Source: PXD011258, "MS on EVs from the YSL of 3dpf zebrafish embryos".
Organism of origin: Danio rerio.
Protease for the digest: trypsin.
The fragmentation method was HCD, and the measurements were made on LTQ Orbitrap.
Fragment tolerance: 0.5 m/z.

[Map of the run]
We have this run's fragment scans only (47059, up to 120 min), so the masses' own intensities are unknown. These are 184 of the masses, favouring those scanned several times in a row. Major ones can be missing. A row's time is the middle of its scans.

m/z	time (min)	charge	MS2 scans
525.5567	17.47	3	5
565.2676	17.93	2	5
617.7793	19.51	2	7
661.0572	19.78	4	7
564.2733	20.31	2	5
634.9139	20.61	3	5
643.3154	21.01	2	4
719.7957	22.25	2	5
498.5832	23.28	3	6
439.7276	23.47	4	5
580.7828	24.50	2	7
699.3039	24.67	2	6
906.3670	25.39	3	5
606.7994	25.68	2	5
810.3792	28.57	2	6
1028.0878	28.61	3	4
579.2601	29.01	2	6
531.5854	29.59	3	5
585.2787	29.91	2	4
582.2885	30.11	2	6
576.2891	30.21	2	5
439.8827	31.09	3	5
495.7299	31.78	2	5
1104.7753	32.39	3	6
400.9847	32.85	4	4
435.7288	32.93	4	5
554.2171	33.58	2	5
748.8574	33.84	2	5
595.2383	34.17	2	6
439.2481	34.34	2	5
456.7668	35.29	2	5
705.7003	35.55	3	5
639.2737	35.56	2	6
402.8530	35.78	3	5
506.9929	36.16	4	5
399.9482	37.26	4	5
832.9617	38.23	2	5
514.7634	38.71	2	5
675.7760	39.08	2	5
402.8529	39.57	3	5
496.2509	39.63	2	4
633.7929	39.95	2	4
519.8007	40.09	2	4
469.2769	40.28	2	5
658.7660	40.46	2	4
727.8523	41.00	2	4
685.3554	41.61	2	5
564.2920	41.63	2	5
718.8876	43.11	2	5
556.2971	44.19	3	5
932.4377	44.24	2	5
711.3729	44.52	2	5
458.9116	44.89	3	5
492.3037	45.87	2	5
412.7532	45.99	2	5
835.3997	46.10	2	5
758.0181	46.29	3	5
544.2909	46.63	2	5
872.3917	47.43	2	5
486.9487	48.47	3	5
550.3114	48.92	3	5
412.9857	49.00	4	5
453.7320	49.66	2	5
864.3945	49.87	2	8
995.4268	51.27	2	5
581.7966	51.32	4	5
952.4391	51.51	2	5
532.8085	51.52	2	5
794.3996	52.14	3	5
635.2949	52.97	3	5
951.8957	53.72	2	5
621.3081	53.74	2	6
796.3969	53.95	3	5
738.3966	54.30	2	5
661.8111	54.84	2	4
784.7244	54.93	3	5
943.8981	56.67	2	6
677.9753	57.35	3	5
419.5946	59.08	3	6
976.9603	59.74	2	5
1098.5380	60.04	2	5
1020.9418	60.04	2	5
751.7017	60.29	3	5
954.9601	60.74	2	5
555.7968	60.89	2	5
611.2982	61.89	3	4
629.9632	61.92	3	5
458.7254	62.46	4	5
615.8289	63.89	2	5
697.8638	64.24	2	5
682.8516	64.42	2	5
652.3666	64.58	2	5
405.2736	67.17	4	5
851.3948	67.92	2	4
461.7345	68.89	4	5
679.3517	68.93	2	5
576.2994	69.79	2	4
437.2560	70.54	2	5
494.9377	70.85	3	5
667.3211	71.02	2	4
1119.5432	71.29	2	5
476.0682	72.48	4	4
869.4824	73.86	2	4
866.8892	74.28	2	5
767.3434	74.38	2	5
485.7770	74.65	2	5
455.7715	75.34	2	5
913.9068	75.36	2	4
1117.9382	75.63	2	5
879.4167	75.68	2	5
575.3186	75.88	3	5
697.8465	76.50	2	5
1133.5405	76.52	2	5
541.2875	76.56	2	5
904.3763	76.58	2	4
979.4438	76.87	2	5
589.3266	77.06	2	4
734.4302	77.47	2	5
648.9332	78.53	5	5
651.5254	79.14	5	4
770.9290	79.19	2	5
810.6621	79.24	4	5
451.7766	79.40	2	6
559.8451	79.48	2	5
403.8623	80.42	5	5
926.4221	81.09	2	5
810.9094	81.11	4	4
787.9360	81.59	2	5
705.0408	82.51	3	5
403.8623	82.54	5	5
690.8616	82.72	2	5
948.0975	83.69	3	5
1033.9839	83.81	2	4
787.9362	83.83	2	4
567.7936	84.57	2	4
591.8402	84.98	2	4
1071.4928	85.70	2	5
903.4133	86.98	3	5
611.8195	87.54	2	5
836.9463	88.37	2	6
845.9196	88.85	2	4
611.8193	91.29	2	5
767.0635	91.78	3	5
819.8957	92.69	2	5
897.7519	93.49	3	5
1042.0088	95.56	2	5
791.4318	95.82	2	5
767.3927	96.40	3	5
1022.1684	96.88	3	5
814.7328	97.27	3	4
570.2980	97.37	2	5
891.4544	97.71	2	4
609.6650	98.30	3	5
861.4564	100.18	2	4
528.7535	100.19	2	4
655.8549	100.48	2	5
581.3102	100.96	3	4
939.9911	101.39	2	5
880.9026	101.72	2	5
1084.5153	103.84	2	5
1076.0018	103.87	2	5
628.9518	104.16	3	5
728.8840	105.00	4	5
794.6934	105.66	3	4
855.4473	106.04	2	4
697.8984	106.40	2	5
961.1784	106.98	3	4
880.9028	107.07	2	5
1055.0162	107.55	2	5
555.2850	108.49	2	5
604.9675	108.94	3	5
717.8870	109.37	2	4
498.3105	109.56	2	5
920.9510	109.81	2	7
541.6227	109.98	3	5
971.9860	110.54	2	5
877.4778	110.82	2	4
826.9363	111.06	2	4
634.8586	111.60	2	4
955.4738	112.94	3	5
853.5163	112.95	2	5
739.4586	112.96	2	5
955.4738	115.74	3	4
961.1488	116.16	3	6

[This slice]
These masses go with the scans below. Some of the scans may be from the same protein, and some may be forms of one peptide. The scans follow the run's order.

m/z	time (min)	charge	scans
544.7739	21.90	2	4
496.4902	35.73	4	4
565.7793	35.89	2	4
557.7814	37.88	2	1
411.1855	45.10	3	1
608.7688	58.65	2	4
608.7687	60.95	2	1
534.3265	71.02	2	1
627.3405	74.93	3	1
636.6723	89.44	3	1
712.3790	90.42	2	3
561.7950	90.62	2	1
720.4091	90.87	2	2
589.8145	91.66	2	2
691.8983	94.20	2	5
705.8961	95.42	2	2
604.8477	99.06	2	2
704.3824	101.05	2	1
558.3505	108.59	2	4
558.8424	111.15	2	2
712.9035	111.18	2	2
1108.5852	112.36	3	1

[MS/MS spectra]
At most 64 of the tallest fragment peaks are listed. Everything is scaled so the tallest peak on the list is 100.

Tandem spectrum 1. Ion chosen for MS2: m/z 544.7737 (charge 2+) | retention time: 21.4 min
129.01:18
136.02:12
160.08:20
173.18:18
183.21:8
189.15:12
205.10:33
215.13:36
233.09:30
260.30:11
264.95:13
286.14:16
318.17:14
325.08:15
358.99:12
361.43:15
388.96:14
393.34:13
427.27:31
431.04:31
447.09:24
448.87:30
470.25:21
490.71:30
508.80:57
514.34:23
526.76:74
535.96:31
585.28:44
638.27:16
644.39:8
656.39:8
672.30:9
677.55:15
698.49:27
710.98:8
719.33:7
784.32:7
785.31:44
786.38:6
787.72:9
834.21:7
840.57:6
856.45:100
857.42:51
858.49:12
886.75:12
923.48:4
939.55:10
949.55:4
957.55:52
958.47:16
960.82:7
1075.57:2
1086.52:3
Potential peptides: {"MTASLATHEK": 0.99}
Source protein: Vitellogenin 1 (vtg1, Q1LWN2)
Labelled peaks:
856.45: y8
957.55: y9
857.42: y8 isotope
585.28: y5
785.31: y7
215.13: b2-H2O
205.10: a2
535.96: p-H2O 2+
233.09: b2
698.49: y6
514.34: y4
129.01: y1-H2O
286.14: b3-H2O
958.47: y9 isotope
393.34: y7 2+
939.55: y9-H2O
786.38: y7 isotope

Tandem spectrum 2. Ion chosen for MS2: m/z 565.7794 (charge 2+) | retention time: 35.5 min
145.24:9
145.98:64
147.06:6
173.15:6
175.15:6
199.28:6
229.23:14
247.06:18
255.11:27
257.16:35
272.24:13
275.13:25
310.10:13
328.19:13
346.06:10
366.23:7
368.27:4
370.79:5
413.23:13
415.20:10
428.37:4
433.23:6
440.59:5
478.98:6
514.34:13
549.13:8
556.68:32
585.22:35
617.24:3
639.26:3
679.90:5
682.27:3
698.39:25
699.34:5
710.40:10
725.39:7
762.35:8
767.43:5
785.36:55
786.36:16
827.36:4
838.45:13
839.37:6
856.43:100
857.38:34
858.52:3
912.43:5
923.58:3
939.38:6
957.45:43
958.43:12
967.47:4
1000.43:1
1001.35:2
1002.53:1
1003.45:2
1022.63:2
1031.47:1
Relative to scan 1, the neutral mass is about 42.01 Da heavier. The peaks in common include scan 1's y4, y5, y6, y7, y8 and y9. Shifted by that mass: scan 1's b2 to 275.13.
Potential peptides: {"(+26)-M(ox)TASLATHEK": 0.90}
Source protein: Vitellogenin 1 (vtg1, Q1LWN2)
Labelled peaks:
856.43: y8
145.98: a1
785.36: y7
957.45: y9
257.16: b2-H2O
585.22: y5
857.38: y8 isotope
556.68: p-H2O 2+
275.13: b2
698.39: y6
247.06: a2
786.36: y7 isotope
514.34: y4
328.19: b3-H2O
838.45: y8-H2O
413.23: y3
958.43: y9 isotope
346.06: b3
415.20: b4-H2O
433.23: b4
147.06: y1
939.38: y9-H2O
699.34: y6 isotope
767.43: y7-H2O
827.36: a8
617.24: b6

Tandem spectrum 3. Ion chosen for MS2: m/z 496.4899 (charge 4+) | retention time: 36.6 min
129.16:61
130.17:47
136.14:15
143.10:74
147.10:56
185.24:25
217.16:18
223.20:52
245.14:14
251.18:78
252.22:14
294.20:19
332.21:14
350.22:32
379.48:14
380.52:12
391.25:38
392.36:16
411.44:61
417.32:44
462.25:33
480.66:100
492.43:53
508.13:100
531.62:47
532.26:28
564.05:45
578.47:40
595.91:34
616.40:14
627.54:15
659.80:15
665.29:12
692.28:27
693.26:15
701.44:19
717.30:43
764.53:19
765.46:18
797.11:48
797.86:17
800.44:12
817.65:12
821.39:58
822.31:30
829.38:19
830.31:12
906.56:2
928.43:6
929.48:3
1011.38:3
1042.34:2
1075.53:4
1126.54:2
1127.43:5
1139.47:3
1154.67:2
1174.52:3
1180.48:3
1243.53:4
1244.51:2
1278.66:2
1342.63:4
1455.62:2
Potential peptides: {"HLVSNNKDM(ox)VHDDAPFK": 0.99}
Source protein: Vitellogenin 1 (vtg1, Q1LWN2)
Labelled peaks:
508.13: b13 3+
251.18: b2
129.16: y1-H2O
147.10: y1
223.20: a2
797.11: b14 2+
531.62: b14 3+
564.05: b15 3+
717.30: y12 2+
391.25: y3
595.91: y10 2+
462.25: y4
350.22: b3
692.28: y6
294.20: y2
829.38: y7
693.26: y6 isotope
659.80: y11 2+
332.21: b3-H2O
616.40: y16 3+
830.31: y7 isotope
817.65: y14 2+
665.29: b6
928.43: y8
1075.53: y9
929.48: y8 isotope
1154.67: b10
1126.54: a10

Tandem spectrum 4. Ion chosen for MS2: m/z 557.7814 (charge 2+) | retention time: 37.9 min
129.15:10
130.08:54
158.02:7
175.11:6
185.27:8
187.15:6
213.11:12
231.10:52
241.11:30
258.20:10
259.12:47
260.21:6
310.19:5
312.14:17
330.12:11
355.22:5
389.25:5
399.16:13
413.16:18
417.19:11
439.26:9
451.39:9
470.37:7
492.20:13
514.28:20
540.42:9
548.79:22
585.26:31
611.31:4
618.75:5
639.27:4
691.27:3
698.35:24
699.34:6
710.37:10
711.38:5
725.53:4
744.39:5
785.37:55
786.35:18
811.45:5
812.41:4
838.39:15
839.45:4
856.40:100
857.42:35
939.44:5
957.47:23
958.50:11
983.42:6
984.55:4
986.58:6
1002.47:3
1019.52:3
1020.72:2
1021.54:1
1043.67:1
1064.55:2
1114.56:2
Compared with scan 2, the neutral mass is about 16.00 Da lighter. Recurring here: that scan's y3, y4, y5, y6, y7, y8 and y9. Shifted by that mass: that scan's b2 to 259.12, b3 to 330.12, b4 to 417.19.
Potential peptides: {"(+26)-MTASLATHEK": 0.80, "something unlisted": 0.20}
Source protein: Vitellogenin 1 (vtg1, Q1LWN2), if the peptide is right
Labelled peaks:
856.40: y8
785.37: y7
130.08: a1
231.10: a2
259.12: b2
857.42: y8 isotope
585.26: y5
241.11: b2-H2O
698.35: y6
957.47: y9
548.79: p-H2O 2+
514.28: y4
786.35: y7 isotope
413.16: y3
312.14: b3-H2O
838.39: y8-H2O
399.16: b4-H2O
958.50: y9 isotope
417.19: b4
330.12: b3
129.15: y1-H2O
258.20: y2-H2O
158.02: b1
470.37: y9-H2O 2+
699.34: y6 isotope
811.45: a8
389.25: a4
939.44: y9-H2O

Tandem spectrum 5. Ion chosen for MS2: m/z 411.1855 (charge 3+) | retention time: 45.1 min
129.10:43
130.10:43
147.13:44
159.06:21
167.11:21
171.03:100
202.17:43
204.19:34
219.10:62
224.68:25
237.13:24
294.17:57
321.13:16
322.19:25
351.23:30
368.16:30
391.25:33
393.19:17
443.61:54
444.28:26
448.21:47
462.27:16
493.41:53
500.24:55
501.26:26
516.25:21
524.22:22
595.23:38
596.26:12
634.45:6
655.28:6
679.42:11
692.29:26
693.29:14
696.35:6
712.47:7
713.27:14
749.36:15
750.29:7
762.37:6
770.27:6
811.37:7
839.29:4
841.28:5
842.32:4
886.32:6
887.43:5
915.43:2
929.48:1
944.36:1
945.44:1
Potential peptides: {"DMVH(cam)DDAPFK": 0.35, "DMVHDD(cam)APFK": 0.20, "DMVHD(cam)DAPFK": 0.15, "something unlisted": 0.30}
Localization is not certain.
Source protein: Vitellogenin 1 (vtg1, Q1LWN2), if the peptide is right
Labelled peaks (top candidate):
219.10: a2
294.17: y2
443.61: y7 2+
493.41: y8 2+
147.13: y1
129.10: y1-H2O
391.25: y3
692.29: y6
462.27: y4
693.29: y6 isotope
655.28: b5
770.27: b6
886.32: y7
841.28: b7
842.32: b7 isotope

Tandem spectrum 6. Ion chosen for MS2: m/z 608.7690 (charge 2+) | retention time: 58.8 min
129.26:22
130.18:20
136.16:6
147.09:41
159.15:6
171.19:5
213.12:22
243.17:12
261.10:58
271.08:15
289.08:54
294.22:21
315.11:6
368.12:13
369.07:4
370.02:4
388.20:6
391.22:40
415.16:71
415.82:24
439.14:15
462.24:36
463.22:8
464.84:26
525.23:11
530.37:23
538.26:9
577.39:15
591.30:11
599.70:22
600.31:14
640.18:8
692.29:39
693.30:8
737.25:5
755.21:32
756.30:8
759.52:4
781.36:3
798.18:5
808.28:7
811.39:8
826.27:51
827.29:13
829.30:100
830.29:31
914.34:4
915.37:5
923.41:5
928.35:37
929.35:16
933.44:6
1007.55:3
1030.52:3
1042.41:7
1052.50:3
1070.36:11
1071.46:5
Compared with scan 3, the neutral mass is about 766.41 Da lighter. Shared peaks include that scan's y1, y2, y3, y4, y6, y7 and y8. Shifted by that mass: scan 3's b10 to 388.20 (b3 here).
Potential peptides: {"(ac)-DMVHDDAPFK": 0.70, "something unlisted": 0.30}
Source protein: Vitellogenin 1 (vtg1, Q1LWN2), if the peptide is right
Labelled peaks:
829.30: y7
415.16: y7 2+
261.10: a2
289.08: b2
826.27: b7
147.09: y1
391.22: y3
692.29: y6
928.35: y8
462.24: y4
755.21: b6
830.29: y7 isotope
464.84: y8 2+
530.37: y9 2+
599.70: p-H2O 2+
294.22: y2
929.35: y8 isotope
577.39: y5
271.08: b2-H2O
827.29: b7 isotope
1070.36: b9
525.23: b4
463.22: y4 isotope
756.30: b6 isotope
693.30: y6 isotope
640.18: b5
811.39: y7-H2O
808.28: b7-H2O
388.20: b3
1071.46: b9 isotope
923.41: b8
737.25: b6-H2O
370.02: b3-H2O
1052.50: b9-H2O

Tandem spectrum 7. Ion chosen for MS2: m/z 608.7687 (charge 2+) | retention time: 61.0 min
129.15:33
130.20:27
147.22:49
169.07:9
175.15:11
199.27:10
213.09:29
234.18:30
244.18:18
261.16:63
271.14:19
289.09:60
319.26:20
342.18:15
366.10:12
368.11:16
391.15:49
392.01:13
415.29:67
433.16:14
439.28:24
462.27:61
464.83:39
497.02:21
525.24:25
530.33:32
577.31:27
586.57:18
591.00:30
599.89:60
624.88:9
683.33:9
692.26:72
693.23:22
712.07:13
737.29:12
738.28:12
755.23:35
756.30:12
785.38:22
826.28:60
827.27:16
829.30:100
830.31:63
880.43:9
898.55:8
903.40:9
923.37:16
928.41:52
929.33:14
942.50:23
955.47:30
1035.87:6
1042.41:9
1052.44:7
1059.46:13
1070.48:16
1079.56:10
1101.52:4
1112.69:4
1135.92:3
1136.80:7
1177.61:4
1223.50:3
Relative to scan 3, the neutral mass is about 766.41 Da lighter. Shared peaks include scan 3's y1, y3, y4, y6, y7 and y8.
Potential peptides: {"(ac)-DMVHDDAPFK": 0.55, "something unlisted": 0.45}
Source protein: Vitellogenin 1 (vtg1, Q1LWN2), if the peptide is right
Labelled peaks:
829.30: y7
692.26: y6
415.29: y7 2+
261.16: a2
830.31: y7 isotope
462.27: y4
599.89: p-H2O 2+
826.28: b7
289.09: b2
928.41: y8
391.15: y3
147.22: y1
464.83: y8 2+
755.23: b6
129.15: y1-H2O
530.33: y9 2+
577.31: y5
525.24: b4
693.23: y6 isotope
271.14: b2-H2O
1070.48: b9
923.37: b8
827.27: b7 isotope
929.33: y8 isotope
392.01: y3 isotope
1059.46: y9
756.30: b6 isotope
737.29: b6-H2O
1042.41: y9-NH3 or a9
1052.44: b9-H2O

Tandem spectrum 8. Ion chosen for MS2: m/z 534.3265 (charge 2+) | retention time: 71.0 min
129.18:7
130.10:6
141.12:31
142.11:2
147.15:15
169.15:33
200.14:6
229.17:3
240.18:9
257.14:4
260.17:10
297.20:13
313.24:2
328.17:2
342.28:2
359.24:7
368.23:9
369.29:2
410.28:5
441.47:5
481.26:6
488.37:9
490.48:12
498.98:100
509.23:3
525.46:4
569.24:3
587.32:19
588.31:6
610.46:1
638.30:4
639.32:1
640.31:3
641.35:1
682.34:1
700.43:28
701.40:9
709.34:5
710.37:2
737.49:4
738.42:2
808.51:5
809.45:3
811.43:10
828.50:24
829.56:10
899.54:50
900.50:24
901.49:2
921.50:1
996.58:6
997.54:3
Potential peptides: {"APAQIVEVLK": 0.99}
Source protein: Vitellogenin 1 (vtg1, Q1LWN2)
Labelled peaks:
498.98: y9 2+
899.54: y8
169.15: b2
141.12: a2
700.43: y6
828.50: y7
900.50: y8 isotope
587.32: y5
147.15: y1
829.56: y7 isotope
260.17: y2
811.43: y7-NH3
488.37: y4
368.23: b4
701.40: y6 isotope
240.18: b3
359.24: y3
129.18: y1-H2O
588.31: y5 isotope
481.26: b5
996.58: y9
808.51: b8
709.34: b7
525.46: p-H2O 2+
809.45: b8 isotope
997.54: y9 isotope
710.37: b7 isotope
369.29: b4 isotope
921.50: b9

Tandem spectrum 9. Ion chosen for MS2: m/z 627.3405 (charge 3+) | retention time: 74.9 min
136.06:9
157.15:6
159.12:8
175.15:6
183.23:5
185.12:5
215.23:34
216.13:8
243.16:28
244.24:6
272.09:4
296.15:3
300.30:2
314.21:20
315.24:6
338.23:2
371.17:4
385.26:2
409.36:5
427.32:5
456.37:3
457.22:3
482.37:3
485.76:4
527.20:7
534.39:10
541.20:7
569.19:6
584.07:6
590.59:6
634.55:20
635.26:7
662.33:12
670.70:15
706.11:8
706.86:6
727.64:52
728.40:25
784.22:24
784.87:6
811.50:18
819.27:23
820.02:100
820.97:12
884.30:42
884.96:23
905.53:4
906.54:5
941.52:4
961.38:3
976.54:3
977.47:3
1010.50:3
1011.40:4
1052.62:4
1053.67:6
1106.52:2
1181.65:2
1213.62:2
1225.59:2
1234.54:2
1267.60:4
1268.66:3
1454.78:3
Potential peptides: {"IEAIWSQFKDKPVYR": 0.99}
Source protein: Vitellogenin 1 (vtg1, Q1LWN2)
Labelled peaks:
727.64: y11 2+
884.30: y14 2+
215.23: a2
243.16: b2
784.22: y12 2+
819.27: y13 2+
314.21: b3
634.55: y10 2+
662.33: y5
534.39: y4
136.06: Imm-Y
159.12: Imm-W
157.15: y1-H2O
175.15: y1
409.36: b4-H2O
427.32: b4
1052.62: y8
905.53: y7
1267.60: y10
296.15: b3-H2O
1268.66: y10 isotope
338.23: y2

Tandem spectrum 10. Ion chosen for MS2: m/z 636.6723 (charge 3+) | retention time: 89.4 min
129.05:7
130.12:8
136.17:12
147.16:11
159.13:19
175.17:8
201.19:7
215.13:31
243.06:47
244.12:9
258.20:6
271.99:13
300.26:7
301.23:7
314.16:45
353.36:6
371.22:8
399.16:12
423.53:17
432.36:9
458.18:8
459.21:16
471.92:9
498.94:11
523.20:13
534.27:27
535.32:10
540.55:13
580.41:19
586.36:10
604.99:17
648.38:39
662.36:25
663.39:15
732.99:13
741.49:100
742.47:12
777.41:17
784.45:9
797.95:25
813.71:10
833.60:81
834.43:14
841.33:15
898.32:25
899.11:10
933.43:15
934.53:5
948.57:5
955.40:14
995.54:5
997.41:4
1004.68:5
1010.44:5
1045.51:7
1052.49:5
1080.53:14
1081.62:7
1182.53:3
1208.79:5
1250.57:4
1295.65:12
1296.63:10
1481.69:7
Compared with scan 9, the neutral mass is about 28.00 Da heavier. The peaks in common include scan 9's b2, b3, y1, y4 and y5. Shifted by that mass, divided by the ion's charge: scan 9's y7 to 933.43, y8 to 1080.53, y10 to 1295.65, y10 2+ to 648.38, y11 2+ to 741.49.
Potential peptides: {"IEAIWSQFK(fo)DKPVYR": 0.90}
Source protein: Vitellogenin 1 (vtg1, Q1LWN2)
Labelled peaks:
741.49: y11 2+
833.60: y13 2+
243.06: b2
314.16: b3
648.38: y10 2+
215.13: a2
534.27: y4
797.95: y12 2+
898.32: y14 2+
662.36: y5
159.13: Imm-W
777.41: y6
604.99: y9 2+
459.21: b11 3+ or y7-NH3 2+
933.43: y7
1080.53: y8
1295.65: y10
136.17: Imm-Y
535.32: y4 isotope
1296.63: y10 isotope
175.17: y1
1081.62: y8 isotope
1481.69: y11
934.53: y7 isotope
1208.79: y9

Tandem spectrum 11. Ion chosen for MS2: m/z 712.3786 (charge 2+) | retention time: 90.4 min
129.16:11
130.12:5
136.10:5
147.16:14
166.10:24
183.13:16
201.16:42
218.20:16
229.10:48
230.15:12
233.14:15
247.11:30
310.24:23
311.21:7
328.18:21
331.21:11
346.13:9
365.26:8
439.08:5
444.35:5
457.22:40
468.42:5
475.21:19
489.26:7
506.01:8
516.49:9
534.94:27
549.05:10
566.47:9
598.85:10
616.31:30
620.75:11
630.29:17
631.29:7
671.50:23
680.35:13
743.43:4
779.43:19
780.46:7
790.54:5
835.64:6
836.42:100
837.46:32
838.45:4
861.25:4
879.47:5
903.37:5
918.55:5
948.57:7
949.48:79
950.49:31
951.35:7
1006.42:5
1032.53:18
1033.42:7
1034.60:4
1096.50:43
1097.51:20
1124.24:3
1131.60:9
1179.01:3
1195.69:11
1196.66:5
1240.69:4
Potential peptides: {"EVVM(ox)LGYGS(fo)LIAK": 0.85, "something unlisted": 0.15}
Source protein: Vitellogenin 1 (vtg1, Q1LWN2)
Labelled peaks:
836.42: y8
949.48: y9
229.10: b2
1096.50: y10
201.16: a2
457.22: b4-H2O
837.46: y8 isotope
950.49: y9 isotope
616.31: y6
310.24: b3-H2O
328.18: b3
1097.51: y10 isotope
475.21: b4
779.43: y7
218.20: y2
147.16: y1
331.21: y3
129.16: y1-H2O
1195.69: y11
549.05: y10 2+
136.10: Imm-Y
444.35: y4
1196.66: y11 isotope

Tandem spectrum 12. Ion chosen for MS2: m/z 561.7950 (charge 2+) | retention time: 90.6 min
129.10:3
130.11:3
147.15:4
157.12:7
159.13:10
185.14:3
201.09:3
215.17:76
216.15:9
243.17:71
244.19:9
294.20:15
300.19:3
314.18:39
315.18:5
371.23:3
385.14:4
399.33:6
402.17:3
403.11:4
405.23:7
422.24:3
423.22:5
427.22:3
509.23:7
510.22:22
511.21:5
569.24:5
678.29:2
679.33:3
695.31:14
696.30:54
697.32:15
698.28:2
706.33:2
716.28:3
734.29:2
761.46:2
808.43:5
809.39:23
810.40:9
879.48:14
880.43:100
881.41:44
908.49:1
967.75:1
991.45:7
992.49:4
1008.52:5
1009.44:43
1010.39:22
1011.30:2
Relative to scan 9, this peptide measures about 757.42 Da lighter. Recurring here: scan 9's b2, b3 and b4. Moved by the same mass: that scan's y10 to 510.22 (y4 here).
Potential peptides: {"IEAIWSQ(deam)FK": 0.98}
Source protein: Vitellogenin 1 (vtg1, Q1LWN2)
Labelled peaks:
880.43: y7
215.17: a2
243.17: b2
696.30: y5
881.41: y7 isotope
1009.44: y8
314.18: b3
809.39: y6
510.22: y4
1010.39: y8 isotope
294.20: y2
697.32: y5 isotope
159.13: Imm-W
810.40: y6 isotope
991.45: y8-H2O
399.33: a4
511.21: y4 isotope
423.22: y3
147.15: y1
129.10: y1-H2O
679.33: y5-NH3
427.22: b4
678.29: y5-H2O

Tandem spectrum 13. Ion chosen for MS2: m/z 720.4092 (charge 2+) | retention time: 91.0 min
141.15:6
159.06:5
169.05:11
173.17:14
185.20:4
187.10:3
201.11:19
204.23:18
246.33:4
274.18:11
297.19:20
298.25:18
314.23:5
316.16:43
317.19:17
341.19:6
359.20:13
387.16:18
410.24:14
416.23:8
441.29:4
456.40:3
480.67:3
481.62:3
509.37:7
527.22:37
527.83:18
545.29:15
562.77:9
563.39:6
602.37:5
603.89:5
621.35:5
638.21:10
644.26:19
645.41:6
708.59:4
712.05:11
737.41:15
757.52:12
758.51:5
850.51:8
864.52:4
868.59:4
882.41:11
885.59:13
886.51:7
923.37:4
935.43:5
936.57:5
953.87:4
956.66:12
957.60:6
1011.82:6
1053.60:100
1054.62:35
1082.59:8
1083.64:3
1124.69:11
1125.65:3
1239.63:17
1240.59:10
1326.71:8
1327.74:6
Potential peptides: no confident match

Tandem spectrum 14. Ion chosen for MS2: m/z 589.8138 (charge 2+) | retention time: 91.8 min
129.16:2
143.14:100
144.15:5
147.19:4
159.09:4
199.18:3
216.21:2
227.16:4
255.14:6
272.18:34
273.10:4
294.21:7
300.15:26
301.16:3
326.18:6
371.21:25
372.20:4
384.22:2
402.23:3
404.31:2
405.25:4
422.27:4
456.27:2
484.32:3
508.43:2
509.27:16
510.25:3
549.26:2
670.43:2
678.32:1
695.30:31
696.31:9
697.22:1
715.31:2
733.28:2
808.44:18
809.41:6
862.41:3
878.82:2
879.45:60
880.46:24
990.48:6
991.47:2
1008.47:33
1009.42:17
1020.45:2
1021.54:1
Potential peptides: {"(cam)-IEAIWSQFK": 0.80, "something unlisted": 0.20}
Source protein: Vitellogenin 1 (vtg1, Q1LWN2), if the peptide is right
Labelled peaks:
143.14: a1
879.45: y7
272.18: a2
1008.47: y8
695.30: y5
300.15: b2
371.21: b3
880.46: y7 isotope
808.44: y6
1009.42: y8 isotope
509.27: y4
696.31: y5 isotope
294.21: y2
809.41: y6 isotope
255.14: y4 2+
990.48: y8-H2O
422.27: y3
405.25: y3-NH3
159.09: Imm-W
372.20: b3 isotope
147.19: y1
484.32: b4
510.25: y4 isotope
862.41: y7-NH3
456.27: a4
404.31: y3-H2O
670.43: b5
678.32: y5-NH3

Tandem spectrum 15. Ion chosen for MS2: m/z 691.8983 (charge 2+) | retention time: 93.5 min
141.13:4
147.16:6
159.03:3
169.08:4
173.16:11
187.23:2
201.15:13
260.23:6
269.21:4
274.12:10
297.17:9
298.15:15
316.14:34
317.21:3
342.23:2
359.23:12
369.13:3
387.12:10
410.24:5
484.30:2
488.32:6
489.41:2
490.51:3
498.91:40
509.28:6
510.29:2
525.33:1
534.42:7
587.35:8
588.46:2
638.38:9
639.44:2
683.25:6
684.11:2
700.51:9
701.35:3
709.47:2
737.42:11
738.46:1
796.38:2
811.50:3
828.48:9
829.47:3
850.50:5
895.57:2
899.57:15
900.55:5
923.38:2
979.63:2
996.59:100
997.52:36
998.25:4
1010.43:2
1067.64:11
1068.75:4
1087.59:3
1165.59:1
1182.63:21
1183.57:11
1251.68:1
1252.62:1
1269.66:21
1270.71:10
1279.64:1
Against scan 8, this peptide measures about 315.14 Da heavier. Shared peaks include that scan's y3, y4, y5, y6, y7, y8, y9 and y9 2+. Moved by the same mass: scan 8's b4 to 683.25 (b7 here), b5 to 796.38 (b8 here).
Potential peptides: {"ISDAPAQIVEVLK": 0.99}
Source protein: Vitellogenin 1 (vtg1, Q1LWN2)
Labelled peaks:
996.59: y9
498.91: y9 2+
997.52: y9 isotope
316.14: b3
1182.63: y11
1269.66: y12
298.15: b3-H2O
899.57: y8
201.15: b2
359.23: y3
1067.64: y10
173.16: a2
1183.57: y11 isotope
1270.71: y12 isotope
387.12: b4
828.48: y7
700.51: y6
587.35: y5
534.42: y10 2+
488.32: y4
147.16: y1
260.23: y2
683.25: b7
900.55: y8 isotope
1068.75: y10 isotope
811.50: y7-NH3
701.35: y6 isotope
369.13: b4-H2O
829.47: y7 isotope
895.57: b9
342.23: y3-NH3
489.41: y4 isotope
684.11: b7 isotope
796.38: b8
588.46: y5 isotope
1251.68: y12-H2O

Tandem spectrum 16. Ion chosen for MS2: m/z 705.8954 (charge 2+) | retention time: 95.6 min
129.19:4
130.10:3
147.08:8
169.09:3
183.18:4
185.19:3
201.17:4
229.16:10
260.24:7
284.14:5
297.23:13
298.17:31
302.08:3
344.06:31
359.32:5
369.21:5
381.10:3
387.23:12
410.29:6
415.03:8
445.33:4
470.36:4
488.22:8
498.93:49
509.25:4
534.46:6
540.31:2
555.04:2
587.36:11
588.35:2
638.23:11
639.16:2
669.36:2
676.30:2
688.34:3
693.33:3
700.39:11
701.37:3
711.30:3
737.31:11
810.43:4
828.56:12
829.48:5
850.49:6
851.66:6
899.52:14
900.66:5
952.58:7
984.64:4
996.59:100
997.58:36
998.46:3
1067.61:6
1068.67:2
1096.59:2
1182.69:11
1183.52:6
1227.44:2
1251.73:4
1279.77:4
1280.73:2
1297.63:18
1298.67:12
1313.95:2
Relative to scan 15, the neutral mass is about 27.99 Da heavier. Shared peaks include scan 15's y6, y7, y8, y9, y9 2+, y10, y10 2+ and y11. Shifted by that mass: that scan's b2 to 229.16, b3 to 344.06, b7 to 711.30, y12 to 1297.63.
Potential peptides: {"IS(fo)DAPAQIVEVLK": 0.85, "something unlisted": 0.15}
Source protein: Vitellogenin 1 (vtg1, Q1LWN2)
Labelled peaks:
996.59: y9
498.93: y9 2+
997.58: y9 isotope
344.06: b3
1297.63: y12
899.52: y8
828.56: y7
1298.67: y12 isotope
387.23: a4
1182.69: y11
587.36: y5
700.39: y6
229.16: b2
415.03: b4 or y7 2+
488.22: y4
147.08: y1
260.24: y2
1067.61: y10
1183.52: y11 isotope
534.46: y10 2+
359.32: y3
829.48: y7 isotope
900.66: y8 isotope
201.17: a2
1279.77: y12-H2O
810.43: y7-H2O
470.36: y4-H2O
701.37: y6 isotope
711.30: b7
693.33: b7-H2O
588.35: y5 isotope
1068.67: y10 isotope

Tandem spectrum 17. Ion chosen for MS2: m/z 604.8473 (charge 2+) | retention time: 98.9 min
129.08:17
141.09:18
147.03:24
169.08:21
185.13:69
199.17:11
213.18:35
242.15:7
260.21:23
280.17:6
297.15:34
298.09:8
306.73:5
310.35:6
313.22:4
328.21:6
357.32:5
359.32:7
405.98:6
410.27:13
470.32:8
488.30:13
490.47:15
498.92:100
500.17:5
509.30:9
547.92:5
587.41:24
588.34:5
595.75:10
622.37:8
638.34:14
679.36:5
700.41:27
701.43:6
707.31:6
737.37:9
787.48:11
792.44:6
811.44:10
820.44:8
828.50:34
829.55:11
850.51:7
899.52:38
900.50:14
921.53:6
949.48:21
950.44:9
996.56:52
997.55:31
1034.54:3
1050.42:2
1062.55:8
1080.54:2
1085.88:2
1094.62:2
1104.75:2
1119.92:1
Relative to scan 8, the neutral mass is about 141.04 Da heavier. Recurring here: that scan's y3, y4, y5, y6, y7, y8, y9 and y9 2+. Moved by the same mass: scan 8's b4 to 509.30 (b5 here), b5 to 622.37 (b6 here), b7 to 850.51 (b8 here), b8 to 949.48 (b9 here), b9 to 1062.55 (b10 here).
Potential peptides: {"(+26)-DAPAQIVEVLK": 0.85, "something unlisted": 0.15}
Source protein: Vitellogenin 1 (vtg1, Q1LWN2)
Labelled peaks:
498.92: y9 2+
185.13: a2
996.56: y9
899.52: y8
213.18: b2
828.50: y7
997.55: y9 isotope
700.41: y6
587.41: y5
147.03: y1
260.21: y2
949.48: b9
129.08: y1-H2O
900.50: y8 isotope
488.30: y4
829.55: y7 isotope
595.75: p-H2O 2+
811.44: y7-NH3
509.30: b5
950.44: b9 isotope
1062.55: b10
470.32: y4-H2O
622.37: b6
359.32: y3
242.15: y2-H2O
850.51: b8
701.43: y6 isotope
921.53: a9
588.34: y5 isotope
1034.54: a10

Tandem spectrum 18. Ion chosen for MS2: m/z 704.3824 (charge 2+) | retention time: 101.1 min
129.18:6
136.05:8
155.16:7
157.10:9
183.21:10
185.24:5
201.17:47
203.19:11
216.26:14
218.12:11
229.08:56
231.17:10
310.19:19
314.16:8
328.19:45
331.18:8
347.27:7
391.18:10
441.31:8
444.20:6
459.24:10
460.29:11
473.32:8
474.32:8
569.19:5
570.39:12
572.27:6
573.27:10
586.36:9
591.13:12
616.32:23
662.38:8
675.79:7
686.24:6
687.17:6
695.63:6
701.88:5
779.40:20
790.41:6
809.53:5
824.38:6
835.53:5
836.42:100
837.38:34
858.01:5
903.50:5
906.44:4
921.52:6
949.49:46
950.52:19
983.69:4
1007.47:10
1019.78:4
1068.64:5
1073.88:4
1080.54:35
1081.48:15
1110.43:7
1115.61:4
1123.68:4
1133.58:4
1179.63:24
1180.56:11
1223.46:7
Compared with scan 11, this peptide measures about 15.99 Da lighter. Recurring here: scan 11's b3, y2, y3, y4, y6, y7, y8 and y9. Moved by the same mass: scan 11's b4 to 459.24, y10 to 1080.54, y11 to 1179.63.
Potential peptides: {"EVVMLGYGS(fo)LIAK": 0.85, "something unlisted": 0.15}
Source protein: Vitellogenin 1 (vtg1, Q1LWN2)
Labelled peaks:
836.42: y8
229.08: b2
201.17: a2
949.49: y9
328.19: b3
1080.54: y10
837.38: y8 isotope
1179.63: y11
616.32: y6
779.40: y7
950.52: y9 isotope
310.19: b3-H2O
1081.48: y10 isotope
1180.56: y11 isotope
218.12: y2
459.24: b4
136.05: Imm-Y
441.31: b4-H2O
331.18: y3
314.16: y3-NH3
572.27: b5
444.20: y4

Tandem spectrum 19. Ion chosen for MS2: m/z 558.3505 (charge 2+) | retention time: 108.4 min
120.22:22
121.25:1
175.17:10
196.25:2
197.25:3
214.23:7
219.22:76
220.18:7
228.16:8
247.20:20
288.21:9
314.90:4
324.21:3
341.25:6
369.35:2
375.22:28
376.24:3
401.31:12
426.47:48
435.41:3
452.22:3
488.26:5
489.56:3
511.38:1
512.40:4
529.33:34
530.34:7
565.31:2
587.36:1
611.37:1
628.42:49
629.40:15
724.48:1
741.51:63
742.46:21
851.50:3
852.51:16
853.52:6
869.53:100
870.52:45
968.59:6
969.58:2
Potential peptides: {"FVQLVQLLR": 0.99}
Source protein: Vitellogenin 1 (vtg1, Q1LWN2)
Labelled peaks:
869.53: y7
219.22: a2
741.51: y6
628.42: y5
870.52: y7 isotope
529.33: y4
375.22: b3
742.46: y6 isotope
247.20: b2
852.51: y7-NH3
629.40: y5 isotope
401.31: y3
175.17: y1
288.21: y2
530.34: y4 isotope
853.52: y7-NH3 isotope
968.59: y8
488.26: b4
512.40: y4-NH3
314.90: y5 2+
435.41: y7 2+
851.50: y7-H2O
376.24: b3 isotope
969.58: y8 isotope
511.38: y4-H2O
587.36: b5
724.48: y6-NH3
611.37: y5-NH3

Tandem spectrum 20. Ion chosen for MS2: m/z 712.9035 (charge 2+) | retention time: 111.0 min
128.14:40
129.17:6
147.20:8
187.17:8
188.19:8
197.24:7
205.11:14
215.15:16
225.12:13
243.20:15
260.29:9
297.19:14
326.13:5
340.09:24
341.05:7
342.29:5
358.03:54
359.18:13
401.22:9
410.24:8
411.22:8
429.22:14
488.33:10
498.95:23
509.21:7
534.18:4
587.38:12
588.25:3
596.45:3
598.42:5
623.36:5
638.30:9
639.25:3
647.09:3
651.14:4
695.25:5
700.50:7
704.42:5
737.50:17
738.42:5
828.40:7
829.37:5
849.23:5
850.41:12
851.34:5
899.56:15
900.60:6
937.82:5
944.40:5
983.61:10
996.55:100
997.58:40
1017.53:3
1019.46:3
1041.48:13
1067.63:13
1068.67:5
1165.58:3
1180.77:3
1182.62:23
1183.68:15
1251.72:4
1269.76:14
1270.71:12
Against scan 15, the neutral mass is about 42.01 Da heavier. Shared peaks include that scan's y6, y7, y8, y9, y9 2+, y10, y11 and y12. Shifted by that mass: scan 15's b2 to 243.20, b3 to 358.03, b4 to 429.22.
Potential peptides: {"(ac)-ISDAPAQIVEVLK": 0.75, "something unlisted": 0.25}
Source protein: Vitellogenin 1 (vtg1, Q1LWN2), if the peptide is right
Labelled peaks:
996.55: y9
358.03: b3
997.58: y9 isotope
128.14: a1
340.09: b3-H2O
498.95: y9 2+
1182.62: y11
215.15: a2
899.56: y8
243.20: b2
1183.68: y11 isotope
1269.76: y12
429.22: b4
225.12: b2-H2O
1067.63: y10
587.38: y5
1270.71: y12 isotope
488.33: y4
260.29: y2
401.22: a4
147.20: y1
700.50: y6
828.40: y7
900.60: y8 isotope
1068.67: y10 isotope
1251.72: y12-H2O
588.25: y5 isotope

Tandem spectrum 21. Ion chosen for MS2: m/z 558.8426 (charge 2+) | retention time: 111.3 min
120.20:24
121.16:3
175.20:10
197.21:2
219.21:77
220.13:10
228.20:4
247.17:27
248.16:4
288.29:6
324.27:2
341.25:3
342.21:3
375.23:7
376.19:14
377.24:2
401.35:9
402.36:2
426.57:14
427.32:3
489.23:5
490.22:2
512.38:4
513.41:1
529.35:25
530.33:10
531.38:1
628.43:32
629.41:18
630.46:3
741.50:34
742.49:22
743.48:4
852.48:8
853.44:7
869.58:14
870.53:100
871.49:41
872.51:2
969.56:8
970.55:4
Compared with scan 19, this peptide measures about 0.98 Da heavier. Shared peaks include that scan's b2, y1, y2, y3, y4, y5 and y6.
Potential peptides: {"FVQ(deam)LVQLLR": 0.85, "FVQLVQ(deam)LLR": 0.10}
Localization is not certain.
Source protein: Vitellogenin 1 (vtg1, Q1LWN2)
Labelled peaks (top candidate):
870.53: y7
219.21: a2
871.49: y7 isotope
741.50: y6
628.43: y5
247.17: b2
529.35: y4
376.19: b3
175.20: y1
530.33: y4 isotope
401.35: y3
852.48: y7-H2O
969.56: y8
288.29: y2
489.23: b4
970.55: y8 isotope
512.38: y4-NH3
377.24: b3 isotope
490.22: b4 isotope
402.36: y3 isotope
513.41: y4-NH3 isotope

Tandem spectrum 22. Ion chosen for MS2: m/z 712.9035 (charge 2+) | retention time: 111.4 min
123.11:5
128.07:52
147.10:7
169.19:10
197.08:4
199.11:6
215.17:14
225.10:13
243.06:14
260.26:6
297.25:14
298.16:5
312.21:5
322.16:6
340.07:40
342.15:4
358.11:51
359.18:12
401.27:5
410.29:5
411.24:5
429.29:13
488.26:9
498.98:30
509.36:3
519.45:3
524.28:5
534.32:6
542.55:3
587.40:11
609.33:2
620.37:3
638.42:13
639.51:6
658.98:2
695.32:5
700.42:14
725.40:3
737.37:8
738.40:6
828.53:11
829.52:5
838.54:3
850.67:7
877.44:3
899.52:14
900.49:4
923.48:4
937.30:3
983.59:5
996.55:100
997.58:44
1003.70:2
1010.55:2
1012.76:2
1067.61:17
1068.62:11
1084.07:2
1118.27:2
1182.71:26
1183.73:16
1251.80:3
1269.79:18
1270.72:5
Relative to scan 15, the neutral mass is about 42.01 Da heavier. The peaks in common include scan 15's y7, y8, y9, y9 2+, y10, y10 2+, y11 and y12. Shifted by that mass: scan 15's b2 to 243.06, b3 to 358.11, b4 to 429.29, b7 to 725.40, b8 to 838.54.
Potential peptides: {"(ac)-ISDAPAQIVEVLK": 0.80, "something unlisted": 0.20}
Source protein: Vitellogenin 1 (vtg1, Q1LWN2), if the peptide is right
Labelled peaks:
996.55: y9
128.07: a1
358.11: b3
997.58: y9 isotope
340.07: b3-H2O
498.98: y9 2+
1182.71: y11
1269.79: y12
1067.61: y10
1183.73: y11 isotope
700.42: y6
215.17: a2
243.06: b2
899.52: y8
225.10: b2-H2O
429.29: b4
359.18: y3
587.40: y5
1068.62: y10 isotope
828.53: y7
488.26: y4
147.10: y1
260.26: y2
534.32: y10 2+
411.24: b4-H2O
1270.72: y12 isotope
401.27: a4
829.52: y7 isotope
900.49: y8 isotope
725.40: b7
838.54: b8
1251.80: y12-H2O

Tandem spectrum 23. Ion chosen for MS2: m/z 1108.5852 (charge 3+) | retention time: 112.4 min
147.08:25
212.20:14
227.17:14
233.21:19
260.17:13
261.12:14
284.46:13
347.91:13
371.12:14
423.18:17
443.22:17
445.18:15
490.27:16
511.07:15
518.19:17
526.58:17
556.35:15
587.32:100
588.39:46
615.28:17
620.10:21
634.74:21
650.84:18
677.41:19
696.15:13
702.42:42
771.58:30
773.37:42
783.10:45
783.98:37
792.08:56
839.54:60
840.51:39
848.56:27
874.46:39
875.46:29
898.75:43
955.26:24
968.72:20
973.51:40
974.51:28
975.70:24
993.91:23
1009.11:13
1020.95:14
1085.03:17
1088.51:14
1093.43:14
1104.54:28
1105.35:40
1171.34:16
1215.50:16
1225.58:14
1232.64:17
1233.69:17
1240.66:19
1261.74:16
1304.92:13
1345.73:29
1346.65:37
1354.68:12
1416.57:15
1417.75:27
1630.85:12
Potential peptides: {"FLAGEFTTPEFIQTLVIALQMVTADPETIK": 0.99}
Source protein: Vitellogenin 1 (vtg1, Q1LWN2)
Labelled peaks:
587.32: y5
839.54: b15-H2O 2+
792.08: b14 2+
588.39: y5 isotope
702.42: y6
773.37: y7
973.51: y9
874.46: y8
1345.73: y12
974.51: y9 isotope
1104.54: y10
848.56: b15 2+
1417.75: b26 2+
147.08: y1
233.21: a2
677.41: b12 2+
1240.66: b11
1232.64: y11
518.19: b5
1215.50: y11-NH3
490.27: y4
1225.58: b22 2+
261.12: b2
1093.43: b10
371.12: b4-H2O
260.17: y2

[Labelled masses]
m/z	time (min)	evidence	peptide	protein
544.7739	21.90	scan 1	MTASLATHEK	vtg1
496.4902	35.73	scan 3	HLVSNNKDM(ox)VHDDAPFK	vtg1
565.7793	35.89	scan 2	(+26)-M(ox)TASLATHEK	vtg1
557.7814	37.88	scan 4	(+26)-MTASLATHEK (uncertain)	vtg1, if the peptide is right
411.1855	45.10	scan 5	DMVH(cam)DDAPFK (only a guess)	vtg1, if the peptide is right
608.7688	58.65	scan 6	(ac)-DMVHDDAPFK (uncertain)	vtg1, if the peptide is right
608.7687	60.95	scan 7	(ac)-DMVHDDAPFK (uncertain)	vtg1, if the peptide is right
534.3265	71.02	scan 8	APAQIVEVLK	vtg1
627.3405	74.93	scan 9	IEAIWSQFKDKPVYR	vtg1
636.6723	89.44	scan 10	IEAIWSQFK(fo)DKPVYR	vtg1
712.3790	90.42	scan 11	EVVM(ox)LGYGS(fo)LIAK	vtg1
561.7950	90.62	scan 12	IEAIWSQ(deam)FK	vtg1
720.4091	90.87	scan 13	unknown	-
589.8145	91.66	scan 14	(cam)-IEAIWSQFK (uncertain)	vtg1, if the peptide is right
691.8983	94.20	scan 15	ISDAPAQIVEVLK	vtg1
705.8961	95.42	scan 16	IS(fo)DAPAQIVEVLK	vtg1
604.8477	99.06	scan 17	(+26)-DAPAQIVEVLK	vtg1
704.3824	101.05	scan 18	EVVMLGYGS(fo)LIAK	vtg1
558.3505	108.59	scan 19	FVQLVQLLR	vtg1
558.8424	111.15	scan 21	FVQ(deam)LVQLLR (site uncertain)	vtg1
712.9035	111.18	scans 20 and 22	(ac)-ISDAPAQIVEVLK (uncertain)	vtg1, if the peptide is right
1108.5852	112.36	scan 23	FLAGEFTTPEFIQTLVIALQMVTADPETIK	vtg1

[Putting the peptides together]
- Scans 1, 2, 3, 8, 9, 10, 11, 12, 15, 16, 17, 18, 19, 21 and 23: 10 peptides of Vitellogenin 1 (vtg1, Q1LWN2). These scans cover residues 303-341, 348-362, 385-424 and 433-445 of its 1362 residues. Scans 4, 5, 6, 7, 14, 20 and 22 may belong here too.